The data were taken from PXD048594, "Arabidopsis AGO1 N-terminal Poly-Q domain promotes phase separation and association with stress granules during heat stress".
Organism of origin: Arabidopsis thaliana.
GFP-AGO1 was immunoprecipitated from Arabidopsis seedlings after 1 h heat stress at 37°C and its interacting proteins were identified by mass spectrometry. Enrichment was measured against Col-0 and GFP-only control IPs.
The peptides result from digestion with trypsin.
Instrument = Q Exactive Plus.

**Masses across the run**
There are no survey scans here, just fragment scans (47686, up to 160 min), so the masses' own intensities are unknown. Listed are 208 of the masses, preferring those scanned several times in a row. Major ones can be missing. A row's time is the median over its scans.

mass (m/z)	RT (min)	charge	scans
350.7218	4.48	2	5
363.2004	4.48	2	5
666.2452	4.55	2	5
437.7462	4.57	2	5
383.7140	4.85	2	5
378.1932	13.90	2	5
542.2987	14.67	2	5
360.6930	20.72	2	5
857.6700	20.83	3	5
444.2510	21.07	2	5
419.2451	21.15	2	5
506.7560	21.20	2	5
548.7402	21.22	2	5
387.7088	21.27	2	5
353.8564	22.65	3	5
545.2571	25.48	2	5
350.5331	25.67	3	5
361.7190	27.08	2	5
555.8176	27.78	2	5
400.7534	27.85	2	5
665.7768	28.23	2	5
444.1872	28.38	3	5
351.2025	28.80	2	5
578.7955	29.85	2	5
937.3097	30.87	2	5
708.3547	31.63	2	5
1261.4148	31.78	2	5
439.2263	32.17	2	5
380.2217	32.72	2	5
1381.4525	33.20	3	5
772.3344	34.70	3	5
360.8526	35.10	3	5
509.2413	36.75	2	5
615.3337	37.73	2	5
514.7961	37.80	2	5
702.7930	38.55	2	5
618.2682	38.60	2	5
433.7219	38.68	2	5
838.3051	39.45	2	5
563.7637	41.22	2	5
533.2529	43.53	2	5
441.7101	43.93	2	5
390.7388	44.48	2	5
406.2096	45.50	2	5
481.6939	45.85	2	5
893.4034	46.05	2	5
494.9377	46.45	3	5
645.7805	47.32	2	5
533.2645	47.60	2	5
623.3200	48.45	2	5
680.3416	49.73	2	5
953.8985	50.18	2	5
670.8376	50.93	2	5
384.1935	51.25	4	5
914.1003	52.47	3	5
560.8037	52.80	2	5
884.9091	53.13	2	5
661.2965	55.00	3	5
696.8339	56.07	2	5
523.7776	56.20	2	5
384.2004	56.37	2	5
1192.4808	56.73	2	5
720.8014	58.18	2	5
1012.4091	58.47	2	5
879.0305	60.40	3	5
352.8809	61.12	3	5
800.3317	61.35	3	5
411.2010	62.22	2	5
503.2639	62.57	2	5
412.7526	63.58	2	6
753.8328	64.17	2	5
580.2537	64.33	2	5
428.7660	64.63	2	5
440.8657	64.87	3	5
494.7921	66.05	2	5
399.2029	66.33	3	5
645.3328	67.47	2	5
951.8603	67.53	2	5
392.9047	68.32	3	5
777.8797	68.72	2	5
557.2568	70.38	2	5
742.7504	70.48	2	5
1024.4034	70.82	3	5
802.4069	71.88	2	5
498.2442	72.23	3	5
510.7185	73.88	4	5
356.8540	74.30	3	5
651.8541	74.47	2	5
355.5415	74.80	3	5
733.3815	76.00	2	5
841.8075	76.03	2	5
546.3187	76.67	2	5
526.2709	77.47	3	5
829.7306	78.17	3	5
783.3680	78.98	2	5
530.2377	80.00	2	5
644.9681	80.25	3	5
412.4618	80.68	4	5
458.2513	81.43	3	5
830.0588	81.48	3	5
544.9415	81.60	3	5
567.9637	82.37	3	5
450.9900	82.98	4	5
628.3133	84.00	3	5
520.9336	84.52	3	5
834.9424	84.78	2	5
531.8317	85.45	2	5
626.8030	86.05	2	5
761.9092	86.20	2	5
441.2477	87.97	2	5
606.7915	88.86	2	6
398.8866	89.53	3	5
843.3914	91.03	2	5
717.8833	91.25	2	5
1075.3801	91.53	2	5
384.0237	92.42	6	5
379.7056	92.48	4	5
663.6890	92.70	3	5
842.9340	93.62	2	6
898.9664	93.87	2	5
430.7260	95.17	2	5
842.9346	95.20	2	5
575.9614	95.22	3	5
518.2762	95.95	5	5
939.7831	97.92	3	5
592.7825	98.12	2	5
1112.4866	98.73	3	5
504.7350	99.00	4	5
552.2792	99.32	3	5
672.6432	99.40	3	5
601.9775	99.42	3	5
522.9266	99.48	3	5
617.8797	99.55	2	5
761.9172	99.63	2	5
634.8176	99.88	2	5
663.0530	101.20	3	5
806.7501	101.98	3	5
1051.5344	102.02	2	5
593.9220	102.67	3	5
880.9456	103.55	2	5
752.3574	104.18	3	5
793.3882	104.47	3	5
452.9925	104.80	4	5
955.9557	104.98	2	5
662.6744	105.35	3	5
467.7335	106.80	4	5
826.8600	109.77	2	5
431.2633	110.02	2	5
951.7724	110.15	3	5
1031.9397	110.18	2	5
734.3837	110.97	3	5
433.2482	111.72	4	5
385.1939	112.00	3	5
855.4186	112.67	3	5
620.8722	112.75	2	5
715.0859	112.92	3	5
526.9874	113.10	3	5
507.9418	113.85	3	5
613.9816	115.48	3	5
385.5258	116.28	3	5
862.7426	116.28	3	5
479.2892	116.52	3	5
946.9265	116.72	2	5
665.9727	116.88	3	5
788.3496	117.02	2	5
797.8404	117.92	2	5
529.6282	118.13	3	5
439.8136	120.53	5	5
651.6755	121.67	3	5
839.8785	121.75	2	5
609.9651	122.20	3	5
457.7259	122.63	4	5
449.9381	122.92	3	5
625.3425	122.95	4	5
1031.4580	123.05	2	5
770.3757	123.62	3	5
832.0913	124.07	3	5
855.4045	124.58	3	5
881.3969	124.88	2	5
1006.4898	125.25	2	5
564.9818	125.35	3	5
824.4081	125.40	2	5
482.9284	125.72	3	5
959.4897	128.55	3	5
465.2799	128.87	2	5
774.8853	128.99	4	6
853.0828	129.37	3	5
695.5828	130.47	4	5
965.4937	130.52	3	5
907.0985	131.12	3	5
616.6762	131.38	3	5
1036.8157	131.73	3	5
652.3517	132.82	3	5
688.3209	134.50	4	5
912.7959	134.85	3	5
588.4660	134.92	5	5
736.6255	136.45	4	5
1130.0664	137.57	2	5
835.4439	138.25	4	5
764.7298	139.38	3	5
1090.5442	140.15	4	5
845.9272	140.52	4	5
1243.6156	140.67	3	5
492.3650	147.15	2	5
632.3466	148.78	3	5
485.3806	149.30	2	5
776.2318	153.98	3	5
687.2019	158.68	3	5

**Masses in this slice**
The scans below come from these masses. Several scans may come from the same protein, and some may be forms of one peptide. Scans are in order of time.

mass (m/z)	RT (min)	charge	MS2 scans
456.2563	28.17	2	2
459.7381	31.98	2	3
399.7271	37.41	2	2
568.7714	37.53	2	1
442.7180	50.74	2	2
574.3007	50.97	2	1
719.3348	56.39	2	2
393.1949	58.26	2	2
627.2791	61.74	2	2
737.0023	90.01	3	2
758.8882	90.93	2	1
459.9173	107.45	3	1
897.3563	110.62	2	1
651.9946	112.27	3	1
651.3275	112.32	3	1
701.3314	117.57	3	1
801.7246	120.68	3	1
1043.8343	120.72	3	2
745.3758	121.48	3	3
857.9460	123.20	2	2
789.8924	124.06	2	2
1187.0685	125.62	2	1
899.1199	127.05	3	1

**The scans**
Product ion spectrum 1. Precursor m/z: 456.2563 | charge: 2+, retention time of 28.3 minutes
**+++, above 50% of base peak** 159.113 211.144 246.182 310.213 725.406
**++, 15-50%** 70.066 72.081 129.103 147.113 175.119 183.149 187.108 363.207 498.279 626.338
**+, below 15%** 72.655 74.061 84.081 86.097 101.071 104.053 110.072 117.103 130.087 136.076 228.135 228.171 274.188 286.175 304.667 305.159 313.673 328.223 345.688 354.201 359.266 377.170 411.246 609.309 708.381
Top hit: SVVQSHVR (0.99)
Source protein: Peroxidase 69 (PER69, Q96511)
Peak identities:
Imm-V: 72.08
Imm-Q: 101.07
Imm-H: 110.07
a2: 159.11
y1: 175.12
b2: 187.11
int. VQ: 228.14
y2: 274.19
b3: 286.18
y5-H2O²⁺: 304.67
y5-NH3²⁺: 305.16
y5²⁺: 313.67
y6-H2O²⁺: 354.20
y6²⁺: 363.21
y3: 411.25
y4: 498.28
y5-NH3: 609.31
y5: 626.34
y6-NH3: 708.38
y6: 725.41

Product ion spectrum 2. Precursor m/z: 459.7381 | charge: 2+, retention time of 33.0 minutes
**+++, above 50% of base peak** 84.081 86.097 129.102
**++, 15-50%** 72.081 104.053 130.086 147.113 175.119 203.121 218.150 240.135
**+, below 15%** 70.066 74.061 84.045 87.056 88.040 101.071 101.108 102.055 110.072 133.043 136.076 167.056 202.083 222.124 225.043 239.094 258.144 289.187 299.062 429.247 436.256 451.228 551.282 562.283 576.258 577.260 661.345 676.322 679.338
Top hit: [Gln->pyro-Glu]-QKQDFAAK (0.99)
Source protein: Peroxidase 69 (PER69, Q96511)
Peak identities:
a1: 84.05
Imm-K-NH3: 84.08
Imm-D: 88.04
Imm-Q: 101.07
Imm-K: 101.11
y1-H2O: 129.10
y1-NH3: 130.09
y1: 147.11
y2: 218.15
b2-H2O: 222.12
b2: 240.14
y3: 289.19
y4: 436.26
precursor-NH3²⁺: 451.23
y5: 551.28
y6: 679.34

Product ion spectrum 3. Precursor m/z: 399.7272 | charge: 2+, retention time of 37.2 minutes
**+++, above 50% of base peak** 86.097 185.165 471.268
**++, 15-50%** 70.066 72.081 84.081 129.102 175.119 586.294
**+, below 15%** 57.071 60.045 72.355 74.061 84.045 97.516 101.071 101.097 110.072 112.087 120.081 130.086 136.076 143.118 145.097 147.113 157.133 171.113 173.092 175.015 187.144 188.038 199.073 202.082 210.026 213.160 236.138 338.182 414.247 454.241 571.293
Top hit: LVDPAQR (0.90)
Source protein: Nuclear pore complex protein NUP1 (NUP1, Q9CAF4)
Peak identities:
Imm-P: 70.07
Imm-V: 72.08
Imm-Q-NH3: 84.05
Imm-L/I: 86.10
Imm-Q: 101.07
Imm-R-NH3: 112.09
y1: 175.12
a2: 185.17
b2: 213.16
y4²⁺: 236.14
y4-NH3: 454.24
y4: 471.27
y5: 586.29

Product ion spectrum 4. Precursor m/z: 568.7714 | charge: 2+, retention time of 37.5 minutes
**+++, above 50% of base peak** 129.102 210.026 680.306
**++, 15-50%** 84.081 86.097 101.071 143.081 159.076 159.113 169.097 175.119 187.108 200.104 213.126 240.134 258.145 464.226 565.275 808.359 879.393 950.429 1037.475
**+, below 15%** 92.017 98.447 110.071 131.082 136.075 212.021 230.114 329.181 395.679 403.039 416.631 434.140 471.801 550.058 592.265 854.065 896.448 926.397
Top hit: VSAAQDTAMSR (0.99)
Source protein: Mitogen-activated protein kinase 16 (MPK16, Q8W4J2)
Peak identities:
Imm-Q: 101.07
int. SA-CO: 131.08
int. AA: 143.08
int. SA: 159.08
a2: 159.11
b2-H2O: 169.10
y1: 175.12
b2: 187.11
int. AQ: 200.10
int. SAA: 230.11
b3-H2O: 240.13
b3: 258.15
b4: 329.18
y7-H2O²⁺: 395.68
y4: 464.23
y5: 565.28
y6: 680.31
y7: 808.36
y8: 879.39
y9: 950.43
y10: 1037.48

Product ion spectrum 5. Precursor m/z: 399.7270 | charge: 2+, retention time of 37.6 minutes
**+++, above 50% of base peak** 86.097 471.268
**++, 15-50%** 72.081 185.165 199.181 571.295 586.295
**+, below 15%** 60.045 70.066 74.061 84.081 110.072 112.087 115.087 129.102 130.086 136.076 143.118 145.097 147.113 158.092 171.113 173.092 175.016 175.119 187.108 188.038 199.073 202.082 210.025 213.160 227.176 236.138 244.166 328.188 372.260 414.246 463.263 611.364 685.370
The same precursor as scan 3 and at about the same time. Shared peaks include scan 3's b2, y1, y4, y4²⁺ and y5.
Top hit: LVDPAQR (0.95)
Source protein: Nuclear pore complex protein NUP1 (NUP1, Q9CAF4)
Peak identities:
Imm-P: 70.07
Imm-V: 72.08
Imm-L/I: 86.10
Imm-R-NH3: 112.09
y1-NH3: 158.09
y1: 175.12
a2: 185.17
b2: 213.16
y4²⁺: 236.14
b3: 328.19
y4: 471.27
y5: 586.30
y6: 685.37

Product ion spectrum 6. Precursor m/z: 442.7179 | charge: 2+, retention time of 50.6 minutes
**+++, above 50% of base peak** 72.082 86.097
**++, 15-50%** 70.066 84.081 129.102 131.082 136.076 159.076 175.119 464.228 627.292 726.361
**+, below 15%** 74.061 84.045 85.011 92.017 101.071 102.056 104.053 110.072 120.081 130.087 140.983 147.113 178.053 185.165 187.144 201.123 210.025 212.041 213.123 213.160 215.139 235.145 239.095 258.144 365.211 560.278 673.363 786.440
Top hit: SAVYSMAR (0.99)
Source protein: Nuclear pore complex protein NUP1 (NUP1, Q9CAF4)
Peak identities:
Imm-V: 72.08
Imm-M: 104.05
a2: 131.08
Imm-Y: 136.08
b2: 159.08
y1: 175.12
b3: 258.14
y4: 464.23
y5: 627.29
y6: 726.36

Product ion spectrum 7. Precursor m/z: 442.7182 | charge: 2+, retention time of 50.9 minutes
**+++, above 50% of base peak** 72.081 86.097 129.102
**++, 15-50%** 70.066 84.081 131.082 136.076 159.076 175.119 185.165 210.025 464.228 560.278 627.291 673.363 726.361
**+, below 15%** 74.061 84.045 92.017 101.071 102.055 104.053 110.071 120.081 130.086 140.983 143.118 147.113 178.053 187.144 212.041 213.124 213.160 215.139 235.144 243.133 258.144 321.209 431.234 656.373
The same precursor as scan 6 and at about the same time. Recurring here: that scan's b2, b3, y1, y4, y5 and y6.
Top hit: SAVYSMAR (0.99)
Source protein: Nuclear pore complex protein NUP1 (NUP1, Q9CAF4)
Peak identities:
Imm-V: 72.08
Imm-M: 104.05
a2: 131.08
Imm-Y: 136.08
b2: 159.08
y1: 175.12
b3: 258.14
y4: 464.23
y5: 627.29
y6: 726.36

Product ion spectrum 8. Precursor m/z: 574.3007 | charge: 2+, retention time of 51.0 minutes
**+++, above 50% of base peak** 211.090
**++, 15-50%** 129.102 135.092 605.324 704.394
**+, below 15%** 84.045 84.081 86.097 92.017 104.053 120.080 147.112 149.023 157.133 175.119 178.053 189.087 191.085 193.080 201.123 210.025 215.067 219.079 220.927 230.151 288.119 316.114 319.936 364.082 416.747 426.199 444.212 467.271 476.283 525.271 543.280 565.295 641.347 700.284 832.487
Top hit: [Acetyl]-GDTKVETISR (0.99)
Source protein: BTB/POZ domain-containing protein At1g21780 (At1g21780, Q9XHZ8)
Peak identities:
Imm-E-H2O: 84.05
Imm-K-NH3: 84.08
Imm-L/I: 86.10
y1: 175.12
b2: 215.07
a3: 288.12
b3: 316.11
y7²⁺: 416.75
b4-H2O: 426.20
b4: 444.21
y8²⁺: 467.27
y4: 476.28
b5-H2O: 525.27
b5: 543.28
precursor-H2O²⁺: 565.30
y5: 605.32
y6: 704.39
y7: 832.49

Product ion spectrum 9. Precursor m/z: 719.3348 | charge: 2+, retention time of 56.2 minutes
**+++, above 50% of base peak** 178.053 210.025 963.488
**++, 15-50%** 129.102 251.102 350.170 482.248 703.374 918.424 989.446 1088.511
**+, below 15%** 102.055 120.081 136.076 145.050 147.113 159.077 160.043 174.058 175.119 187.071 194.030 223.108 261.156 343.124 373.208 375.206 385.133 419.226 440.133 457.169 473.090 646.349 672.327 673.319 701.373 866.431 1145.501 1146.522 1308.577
Top hit: GESSNPYGGGLGTGGK (0.99)
Source protein: Nuclear pore complex protein NUP1 (NUP1, Q9CAF4)
Peak identities:
Imm-E: 102.06
y1-H2O: 129.10
Imm-Y: 136.08
y1: 147.11
a2: 159.08
b2: 187.07
y3: 261.16
b4-H2O: 343.12
y5: 419.23
b5-H2O: 457.17
y11²⁺: 482.25
y8: 646.35
y9: 703.37
y10: 866.43
y11: 963.49

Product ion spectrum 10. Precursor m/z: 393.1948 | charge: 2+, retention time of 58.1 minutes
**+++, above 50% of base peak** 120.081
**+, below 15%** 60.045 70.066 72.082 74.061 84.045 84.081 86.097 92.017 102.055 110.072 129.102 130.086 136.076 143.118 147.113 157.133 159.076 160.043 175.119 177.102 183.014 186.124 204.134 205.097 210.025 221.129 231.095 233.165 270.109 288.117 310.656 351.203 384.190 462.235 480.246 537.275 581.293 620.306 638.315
Top hit: FGTEFGK (0.99)
Source protein: Peroxidase 69 (PER69, Q96511)
Peak identities:
Imm-T: 74.06
Imm-E-H2O: 84.05
Imm-K-NH3: 84.08
Imm-E: 102.06
Imm-F: 120.08
y1-H2O: 129.10
y1-NH3: 130.09
y1: 147.11
int. GT: 159.08
a2: 177.10
y2-H2O: 186.12
y2: 204.13
b2: 205.10
int. GTE-H2O: 270.11
int. GTE: 288.12
y6-H2O²⁺: 310.66
y3: 351.20
precursor-H2O²⁺: 384.19
y4-H2O: 462.24
y4: 480.25
y5: 581.29
y6-H2O: 620.31
y6: 638.32

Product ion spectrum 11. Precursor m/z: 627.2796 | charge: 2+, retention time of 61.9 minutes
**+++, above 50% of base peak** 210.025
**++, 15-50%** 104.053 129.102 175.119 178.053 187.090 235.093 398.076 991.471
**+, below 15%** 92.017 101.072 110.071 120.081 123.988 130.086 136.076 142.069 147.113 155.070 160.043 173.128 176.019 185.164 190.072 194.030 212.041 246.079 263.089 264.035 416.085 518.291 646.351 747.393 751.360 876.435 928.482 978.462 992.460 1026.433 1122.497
Top hit: MMDETQETLR (0.99)
Source protein: non-specific serine/threonine protein kinase (PPK2, Q9FK52)
Peak identities:
Imm-Q: 101.07
Imm-M: 104.05
y1: 175.12
a2: 235.09
b2: 263.09
y4: 518.29
y5: 646.35
y6: 747.39
y7: 876.44
y8: 991.47
y9: 1122.50

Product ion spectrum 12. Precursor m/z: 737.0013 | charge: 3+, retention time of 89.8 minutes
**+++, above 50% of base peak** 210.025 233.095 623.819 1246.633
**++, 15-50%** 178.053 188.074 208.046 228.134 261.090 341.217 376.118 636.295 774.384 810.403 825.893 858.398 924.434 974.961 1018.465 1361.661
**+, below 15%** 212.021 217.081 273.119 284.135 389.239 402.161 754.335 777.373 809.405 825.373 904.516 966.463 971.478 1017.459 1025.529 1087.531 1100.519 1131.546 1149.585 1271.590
Top hit: MEDTNASVDPPKDGFTDLEK (0.90)
Source protein: Nuclear pore complex protein NUP1 (NUP1, Q9CAF4)
Peak identities:
int. DT: 217.08
a2: 233.10
b2: 261.09
int. NAS: 273.12
b3: 376.12
y3: 389.24
int. DTNA: 402.16
y11²⁺: 623.82
y14²⁺: 774.38
y7: 809.41
y8: 924.43
y18²⁺: 974.96
y10: 1149.59
y11: 1246.63
y12: 1361.66

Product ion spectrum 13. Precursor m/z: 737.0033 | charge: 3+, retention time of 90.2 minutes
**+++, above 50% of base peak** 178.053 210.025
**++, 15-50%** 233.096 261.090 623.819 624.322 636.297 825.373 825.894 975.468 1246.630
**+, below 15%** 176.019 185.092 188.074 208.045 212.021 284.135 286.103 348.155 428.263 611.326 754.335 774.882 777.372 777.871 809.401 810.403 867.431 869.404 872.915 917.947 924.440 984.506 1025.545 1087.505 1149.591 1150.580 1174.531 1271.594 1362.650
The same precursor as scan 12 and at about the same time. Recurring here: scan 12's b2, y7, y8, y11 and y11²⁺.
Top hit: MEDTNASVDPPKDGFTDLEK (0.90)
Source protein: Nuclear pore complex protein NUP1 (NUP1, Q9CAF4)
Peak identities:
a2: 233.10
b2: 261.09
y11²⁺: 623.82
y11²⁺ M+1: 624.32
y7: 809.40
y8: 924.44
y11: 1246.63

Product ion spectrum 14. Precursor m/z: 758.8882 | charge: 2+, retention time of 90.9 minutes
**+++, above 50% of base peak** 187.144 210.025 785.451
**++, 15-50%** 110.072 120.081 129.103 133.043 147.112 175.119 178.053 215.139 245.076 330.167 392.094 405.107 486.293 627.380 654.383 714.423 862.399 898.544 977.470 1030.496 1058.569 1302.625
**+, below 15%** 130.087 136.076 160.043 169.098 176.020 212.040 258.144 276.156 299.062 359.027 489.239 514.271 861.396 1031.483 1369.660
Top hit: TLDEC[Carbamidomethyl]IASPAQLAK (0.99)
Source protein: Nuclear pore complex protein NUP1 (NUP1, Q9CAF4)
Peak identities:
y1-H2O: 129.10
y1-NH3: 130.09
Imm-C(cam): 133.04
y1: 147.11
a2: 187.14
b2: 215.14
b3: 330.17
int. DEC[Carbamidomethyl]: 405.11
y6: 627.38
y7: 714.42
y8: 785.45
y9: 898.54
y10: 1058.57
y12: 1302.63

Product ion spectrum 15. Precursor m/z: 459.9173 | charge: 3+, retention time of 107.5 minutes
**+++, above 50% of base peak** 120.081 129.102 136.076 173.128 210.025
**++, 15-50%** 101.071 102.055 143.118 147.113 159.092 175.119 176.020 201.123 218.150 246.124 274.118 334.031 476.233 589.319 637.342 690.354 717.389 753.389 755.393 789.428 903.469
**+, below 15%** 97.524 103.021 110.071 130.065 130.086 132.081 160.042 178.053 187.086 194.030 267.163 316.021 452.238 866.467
Top hit: SLRGFEVIEEAK (0.99)
Source protein: Peroxidase 69 (PER69, Q96511)
Peak identities:
Imm-E: 102.06
Imm-F: 120.08
y1-H2O: 129.10
y1-NH3: 130.09
y1: 147.11
a2: 173.13
b2: 201.12
y2: 218.15
y4: 476.23
y5: 589.32
y11-NH3²⁺: 637.34
b6: 690.35
b7: 789.43

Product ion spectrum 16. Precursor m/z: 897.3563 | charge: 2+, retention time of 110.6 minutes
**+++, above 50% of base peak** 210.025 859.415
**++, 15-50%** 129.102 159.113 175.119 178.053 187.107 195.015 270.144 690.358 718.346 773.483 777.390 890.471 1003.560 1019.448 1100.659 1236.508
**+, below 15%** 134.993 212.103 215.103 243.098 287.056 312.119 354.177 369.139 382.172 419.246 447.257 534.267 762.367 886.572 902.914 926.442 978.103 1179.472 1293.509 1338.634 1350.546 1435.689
Top hit: [Acetyl]-AESGGGGGC[Carbamidomethyl]C[Carbamidomethyl]PPMDLMR (0.99)
Source protein: V-type proton ATPase subunit a3 (VHA-a3, Q8W4S4)
Peak identities:
y1: 175.12
a2: 215.10
b2: 243.10
b3-H2O: 312.12
b4-H2O: 369.14
y3: 419.25
y4: 534.27
y6: 762.37
y7: 859.42
y8: 1019.45
y9: 1179.47
y10: 1236.51
y11: 1293.51
y12: 1350.55

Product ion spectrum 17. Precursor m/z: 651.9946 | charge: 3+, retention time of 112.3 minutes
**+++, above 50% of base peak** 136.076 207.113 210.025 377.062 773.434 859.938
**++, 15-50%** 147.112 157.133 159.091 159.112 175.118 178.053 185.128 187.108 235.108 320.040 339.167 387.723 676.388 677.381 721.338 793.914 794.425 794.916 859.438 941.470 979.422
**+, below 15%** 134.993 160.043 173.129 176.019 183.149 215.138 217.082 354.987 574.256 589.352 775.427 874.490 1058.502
Top hit: AYMGSRPSEVTPSMLGLR at M+2 (0.90)
Source protein: Nuclear pore complex protein NUP1 (NUP1, Q9CAF4)
Peak identities:
Imm-Y: 136.08
y1: 175.12
a2: 207.11
b2: 235.11
y5: 589.35
y6: 676.39
y7: 773.43
y15²⁺: 793.91
y16²⁺: 859.44
y16²⁺ M+1: 859.94
y8: 874.49
b9: 979.42

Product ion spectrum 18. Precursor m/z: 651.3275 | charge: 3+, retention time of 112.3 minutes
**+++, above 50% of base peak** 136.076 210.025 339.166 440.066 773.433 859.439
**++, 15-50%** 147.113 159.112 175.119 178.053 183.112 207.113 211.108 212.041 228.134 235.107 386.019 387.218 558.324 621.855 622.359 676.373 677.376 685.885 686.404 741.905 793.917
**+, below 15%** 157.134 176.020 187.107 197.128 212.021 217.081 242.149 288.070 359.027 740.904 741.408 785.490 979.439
Top hit: AYMGSRPSEVTPSMLGLR (0.90)
Source protein: Nuclear pore complex protein NUP1 (NUP1, Q9CAF4)
Peak identities:
Imm-Y: 136.08
y1: 175.12
a2: 207.11
b2: 235.11
y7²⁺: 387.22
y6: 676.37
y7: 773.43
y15²⁺: 793.92
y16²⁺: 859.44

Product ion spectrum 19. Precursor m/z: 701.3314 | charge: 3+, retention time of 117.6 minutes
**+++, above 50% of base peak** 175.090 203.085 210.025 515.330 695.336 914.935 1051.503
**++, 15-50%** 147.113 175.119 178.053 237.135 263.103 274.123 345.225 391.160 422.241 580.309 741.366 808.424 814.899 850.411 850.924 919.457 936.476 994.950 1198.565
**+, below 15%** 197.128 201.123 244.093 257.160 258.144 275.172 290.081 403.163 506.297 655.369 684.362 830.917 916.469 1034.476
Top hit: IC[Carbamidomethyl]EAFGANRYPFSEDLGR (0.90)
Source protein: V-type proton ATPase subunit a3 (VHA-a3, Q8W4S4)
Peak identities:
y1: 175.12
b2: 274.12
y3: 345.23
b3: 403.16
precursor-H2O³⁺: 695.34
y13²⁺: 741.37
y14²⁺: 814.90
y15²⁺: 850.41
y16²⁺: 914.94
y17²⁺: 994.95
Probably mixed in: AMFDQIDSAFQK (2+, m/z 700.83): y1 147.11, b2 203.09, y2 275.17, y3 422.24, y5 580.31, y7 808.42, y8 936.48, y9 1051.50

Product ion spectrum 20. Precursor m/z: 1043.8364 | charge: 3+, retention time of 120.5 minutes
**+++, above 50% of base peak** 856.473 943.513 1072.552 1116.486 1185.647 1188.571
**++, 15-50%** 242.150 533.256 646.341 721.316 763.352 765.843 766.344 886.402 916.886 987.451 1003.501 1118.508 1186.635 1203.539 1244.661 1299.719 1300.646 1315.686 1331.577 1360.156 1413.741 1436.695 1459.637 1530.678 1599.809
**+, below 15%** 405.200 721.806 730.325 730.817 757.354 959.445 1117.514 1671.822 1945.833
Top hit: SAADQQRETESQQAGEDLLESPLLQEEK (0.99)
Source protein: V-type proton ATPase subunit a3 (VHA-a3, Q8W4S4)
Peak identities:
int. LQ: 242.15
y3: 405.20
y4: 533.26
y5: 646.34
b13-H2O²⁺: 721.32
b13-NH3²⁺: 721.81
b13²⁺: 730.33
b7: 757.35
b14²⁺: 765.84
b14²⁺ M+1: 766.34
y7: 856.47
b8: 886.40
y8: 943.51
b9: 987.45
y9: 1072.55
b10: 1116.49
y10: 1185.65
b11: 1203.54
b12: 1331.58
y12: 1413.74
b13: 1459.64
b14: 1530.68
y14: 1599.81

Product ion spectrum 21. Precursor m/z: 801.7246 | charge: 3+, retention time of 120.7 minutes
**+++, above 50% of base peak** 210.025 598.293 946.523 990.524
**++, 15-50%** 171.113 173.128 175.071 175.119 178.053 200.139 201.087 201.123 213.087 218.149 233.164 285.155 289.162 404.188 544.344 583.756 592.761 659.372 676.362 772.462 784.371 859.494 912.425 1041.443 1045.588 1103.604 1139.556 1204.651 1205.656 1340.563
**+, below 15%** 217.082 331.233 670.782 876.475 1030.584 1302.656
Top hit: SSPDAEKYYSETVSSLN[Deamidated]NVLAK (0.85); or something unlisted (0.15)
Source protein: Oxygen-evolving enhancer protein 3-2, chloroplastic (PSBQ2, Q41932)
Peak identities:
b2: 175.07
y2-H2O: 200.14
y2-NH3: 201.12
y2: 218.15
y3: 331.23
y5: 544.34
y6: 659.37
b12-H2O²⁺: 670.78
y7: 772.46
y8: 859.49
y9: 946.52
b9: 1041.44
y10: 1045.59
b12-H2O: 1340.56

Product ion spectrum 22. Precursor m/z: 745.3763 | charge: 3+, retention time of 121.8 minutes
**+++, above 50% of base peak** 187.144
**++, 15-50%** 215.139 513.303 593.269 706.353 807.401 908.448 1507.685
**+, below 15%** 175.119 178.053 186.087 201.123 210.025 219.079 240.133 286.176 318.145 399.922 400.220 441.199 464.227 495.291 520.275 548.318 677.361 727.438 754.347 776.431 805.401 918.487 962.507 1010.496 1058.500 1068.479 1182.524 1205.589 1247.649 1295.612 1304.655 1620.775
Top hit: TIAAEKLPDLNC[Carbamidomethyl]TTIESAMR (0.99)
Source protein: Large ribosomal subunit protein uL11c (RPL11, Q9MAP3)
Peak identities:
y1: 175.12
a2: 187.14
b2: 215.14
b3: 286.18
int. AAEK: 400.22
y4: 464.23
y5: 593.27
y6: 706.35
b7: 727.44
y13²⁺: 754.35
y7: 807.40
y8: 908.45
y18²⁺: 1010.50
y9: 1068.48
y10: 1182.52
y11: 1295.61
y13: 1507.69
y14: 1620.78

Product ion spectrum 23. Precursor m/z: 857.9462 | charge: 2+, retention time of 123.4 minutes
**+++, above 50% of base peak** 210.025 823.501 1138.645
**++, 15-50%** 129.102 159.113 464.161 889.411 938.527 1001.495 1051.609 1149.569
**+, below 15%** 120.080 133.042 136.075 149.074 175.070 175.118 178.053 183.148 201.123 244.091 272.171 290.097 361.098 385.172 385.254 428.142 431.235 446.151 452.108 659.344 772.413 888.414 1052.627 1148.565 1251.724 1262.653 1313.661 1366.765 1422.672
Top hit: SSSSDISIDPVIELPR (0.99)
Source protein: Hydroxyproline O-arabinosyltransferase 1 (HPAT1, Q8W4E6)
Peak identities:
b2: 175.07
y1: 175.12
int. IS: 201.12
b3-H2O: 244.09
y2: 272.17
int. SSD: 290.10
y3: 385.25
b5-H2O: 446.15
b5: 464.16
y7: 823.50
y8: 938.53
y9: 1051.61
y10: 1138.65
y11: 1251.72
y12: 1366.77
Probably mixed in: MC[Carbamidomethyl]C[Carbamidomethyl]LFINDLDAGAGR (2+, m/z 856.88): y5 431.24, b3 452.11, y7 659.34, y9 888.41, y10 1001.50, y11 1148.57

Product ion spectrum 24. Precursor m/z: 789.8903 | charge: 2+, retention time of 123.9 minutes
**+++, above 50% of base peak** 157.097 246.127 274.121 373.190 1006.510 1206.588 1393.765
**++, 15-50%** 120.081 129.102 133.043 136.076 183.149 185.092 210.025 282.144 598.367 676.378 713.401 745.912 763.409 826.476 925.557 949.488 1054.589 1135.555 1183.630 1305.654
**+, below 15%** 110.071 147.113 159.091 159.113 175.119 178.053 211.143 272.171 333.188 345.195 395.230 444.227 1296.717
Top hit: C[Carbamidomethyl]LVAEGWSPVFASR (0.99)
Source protein: V-type proton ATPase subunit a3 (VHA-a3, Q8W4S4)
Peak identities:
Imm-F: 120.08
a1: 133.04
Imm-W: 159.09
y1: 175.12
a2: 246.13
b2: 274.12
y3: 333.19
a3: 345.20
b3: 373.19
b4: 444.23
y6: 676.38
y7: 763.41
y8: 949.49
y9: 1006.51
y10: 1135.56
y11: 1206.59
y12: 1305.65
Probably mixed in: SPPIEEVIDAGVVPR (2+, m/z 789.43): b2 185.09, y2 272.17, b3 282.14, b4 395.23, y6 598.37, y8 826.48, y10 1054.59, y11 1183.63, y12 1296.72, y13 1393.77

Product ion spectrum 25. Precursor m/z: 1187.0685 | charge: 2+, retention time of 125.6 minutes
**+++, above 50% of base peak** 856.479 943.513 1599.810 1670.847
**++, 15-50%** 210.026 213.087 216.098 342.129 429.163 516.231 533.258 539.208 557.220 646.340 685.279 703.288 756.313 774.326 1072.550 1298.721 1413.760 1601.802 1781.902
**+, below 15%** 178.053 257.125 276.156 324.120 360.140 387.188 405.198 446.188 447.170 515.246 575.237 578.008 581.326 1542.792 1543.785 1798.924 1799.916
Against scan 20, the neutral mass is about 756.36 Da lighter. The peaks in common include that scan's y3, y4, y5, y7, y8, y9, y12 and y14. Moved by the same mass: that scan's b11 to 447.17 (b4 here), b13 to 703.29 (b6 here), b14 to 774.33 (b7 here).
Top hit: ETESQQAGEDLLESPLLQEEK (0.99)
Source protein: V-type proton ATPase subunit a3 (VHA-a3, Q8W4S4)
Peak identities:
b2-H2O: 213.09
int. SQ: 216.10
int. QQ: 257.13
y2: 276.16
b3-H2O: 342.13
b3: 360.14
y3-H2O: 387.19
y3: 405.20
b4-H2O: 429.16
int. TESQ: 446.19
b4: 447.17
y4-H2O: 515.25
y4-NH3: 516.23
y4: 533.26
b5-H2O: 557.22
b5: 575.24
int. PLLQE: 581.33
y5: 646.34
b6-H2O: 685.28
b6: 703.29
b7-H2O: 756.31
b7: 774.33
y7: 856.48
y8: 943.51
y9: 1072.55
y11: 1298.72
y12: 1413.76
y13: 1542.79
y13 M+1: 1543.79
y14: 1599.81
y15: 1670.85
y16: 1798.92
y16 M+1: 1799.92

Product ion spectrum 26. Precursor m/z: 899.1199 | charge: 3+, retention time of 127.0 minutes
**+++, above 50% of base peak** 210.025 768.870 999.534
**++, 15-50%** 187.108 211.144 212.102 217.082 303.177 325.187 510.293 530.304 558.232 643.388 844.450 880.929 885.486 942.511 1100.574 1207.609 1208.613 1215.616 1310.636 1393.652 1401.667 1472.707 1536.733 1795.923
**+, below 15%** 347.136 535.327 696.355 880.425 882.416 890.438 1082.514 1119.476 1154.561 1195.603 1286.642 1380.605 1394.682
Top hit: SVC[Carbamidomethyl]ASAPNIPIIADADTGGGNALNIQR (0.99)
Source protein: Carboxyvinyl-carboxyphosphonate phosphorylmutase, chloroplastic (At1g77060, O49290)
Peak identities:
b2: 187.11
int. IP: 211.14
int. PN: 212.10
int. DT: 217.08
y2: 303.18
int. PNI: 325.19
b3: 347.14
int. PIIAD: 510.29
y4: 530.30
int. PNIPI: 535.33
b6-H2O: 558.23
y5: 643.39
b9-H2O: 882.42
y8: 885.49
y9: 942.51
y10: 999.53
y11: 1100.57
y12: 1215.62
y13: 1286.64
y14: 1401.67
y15: 1472.71
y18: 1795.92

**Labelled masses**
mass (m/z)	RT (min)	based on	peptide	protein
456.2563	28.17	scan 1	SVVQSHVR	PER69
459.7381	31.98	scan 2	[Gln->pyro-Glu]-QKQDFAAK	PER69
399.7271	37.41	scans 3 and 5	LVDPAQR	NUP1
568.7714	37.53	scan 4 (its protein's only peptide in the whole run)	VSAAQDTAMSR	MPK16 (rests on one peptide)
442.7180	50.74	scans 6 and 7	SAVYSMAR	NUP1
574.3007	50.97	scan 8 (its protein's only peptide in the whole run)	[Acetyl]-GDTKVETISR	At1g21780 (rests on one peptide)
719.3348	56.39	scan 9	GESSNPYGGGLGTGGK	NUP1
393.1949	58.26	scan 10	FGTEFGK	PER69
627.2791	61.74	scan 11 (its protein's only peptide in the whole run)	MMDETQETLR	PPK2 (rests on one peptide)
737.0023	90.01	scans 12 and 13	MEDTNASVDPPKDGFTDLEK	NUP1
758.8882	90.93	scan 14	TLDEC[Carbamidomethyl]IASPAQLAK	NUP1
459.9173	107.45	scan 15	SLRGFEVIEEAK	PER69
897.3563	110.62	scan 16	[Acetyl]-AESGGGGGC[Carbamidomethyl]C[Carbamidomethyl]PPMDLMR	VHA-a3
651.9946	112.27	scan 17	AYMGSRPSEVTPSMLGLR at M+2	NUP1
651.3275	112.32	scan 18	AYMGSRPSEVTPSMLGLR	NUP1
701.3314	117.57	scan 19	IC[Carbamidomethyl]EAFGANRYPFSEDLGR	VHA-a3
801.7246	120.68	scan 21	SSPDAEKYYSETVSSLN[Deamidated]NVLAK	PSBQ2
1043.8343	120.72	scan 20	SAADQQRETESQQAGEDLLESPLLQEEK	VHA-a3
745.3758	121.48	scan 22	TIAAEKLPDLNC[Carbamidomethyl]TTIESAMR	RPL11
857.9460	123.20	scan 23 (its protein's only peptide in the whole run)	SSSSDISIDPVIELPR	HPAT1 (rests on one peptide)
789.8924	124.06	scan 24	C[Carbamidomethyl]LVAEGWSPVFASR	VHA-a3
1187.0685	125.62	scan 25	ETESQQAGEDLLESPLLQEEK	VHA-a3
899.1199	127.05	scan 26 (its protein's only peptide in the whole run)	SVC[Carbamidomethyl]ASAPNIPIIADADTGGGNALNIQR	At1g77060 (rests on one peptide)

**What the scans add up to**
- Scans 1, 2, 10 and 15: 4 peptides of Peroxidase 69 (PER69, Q96511). These scans cover residues 55-62, 104-115, 177-184 and 299-305 of its 331 residues.
- Scans 3, 5, 6, 7, 9, 12, 13, 14, 17 and 18: 6 peptides of Nuclear pore complex protein NUP1 (NUP1, Q9CAF4). These scans cover residues 7-22, 62-68, 131-150, 222-253 and 301-308 of its 1309 residues.
- Scans 16, 19, 20, 24 and 25: 5 peptides of V-type proton ATPase subunit a3 (VHA-a3, Q8W4S4). These scans cover residues 2-18, 154-181, 259-276 and 341-354 of its 821 residues.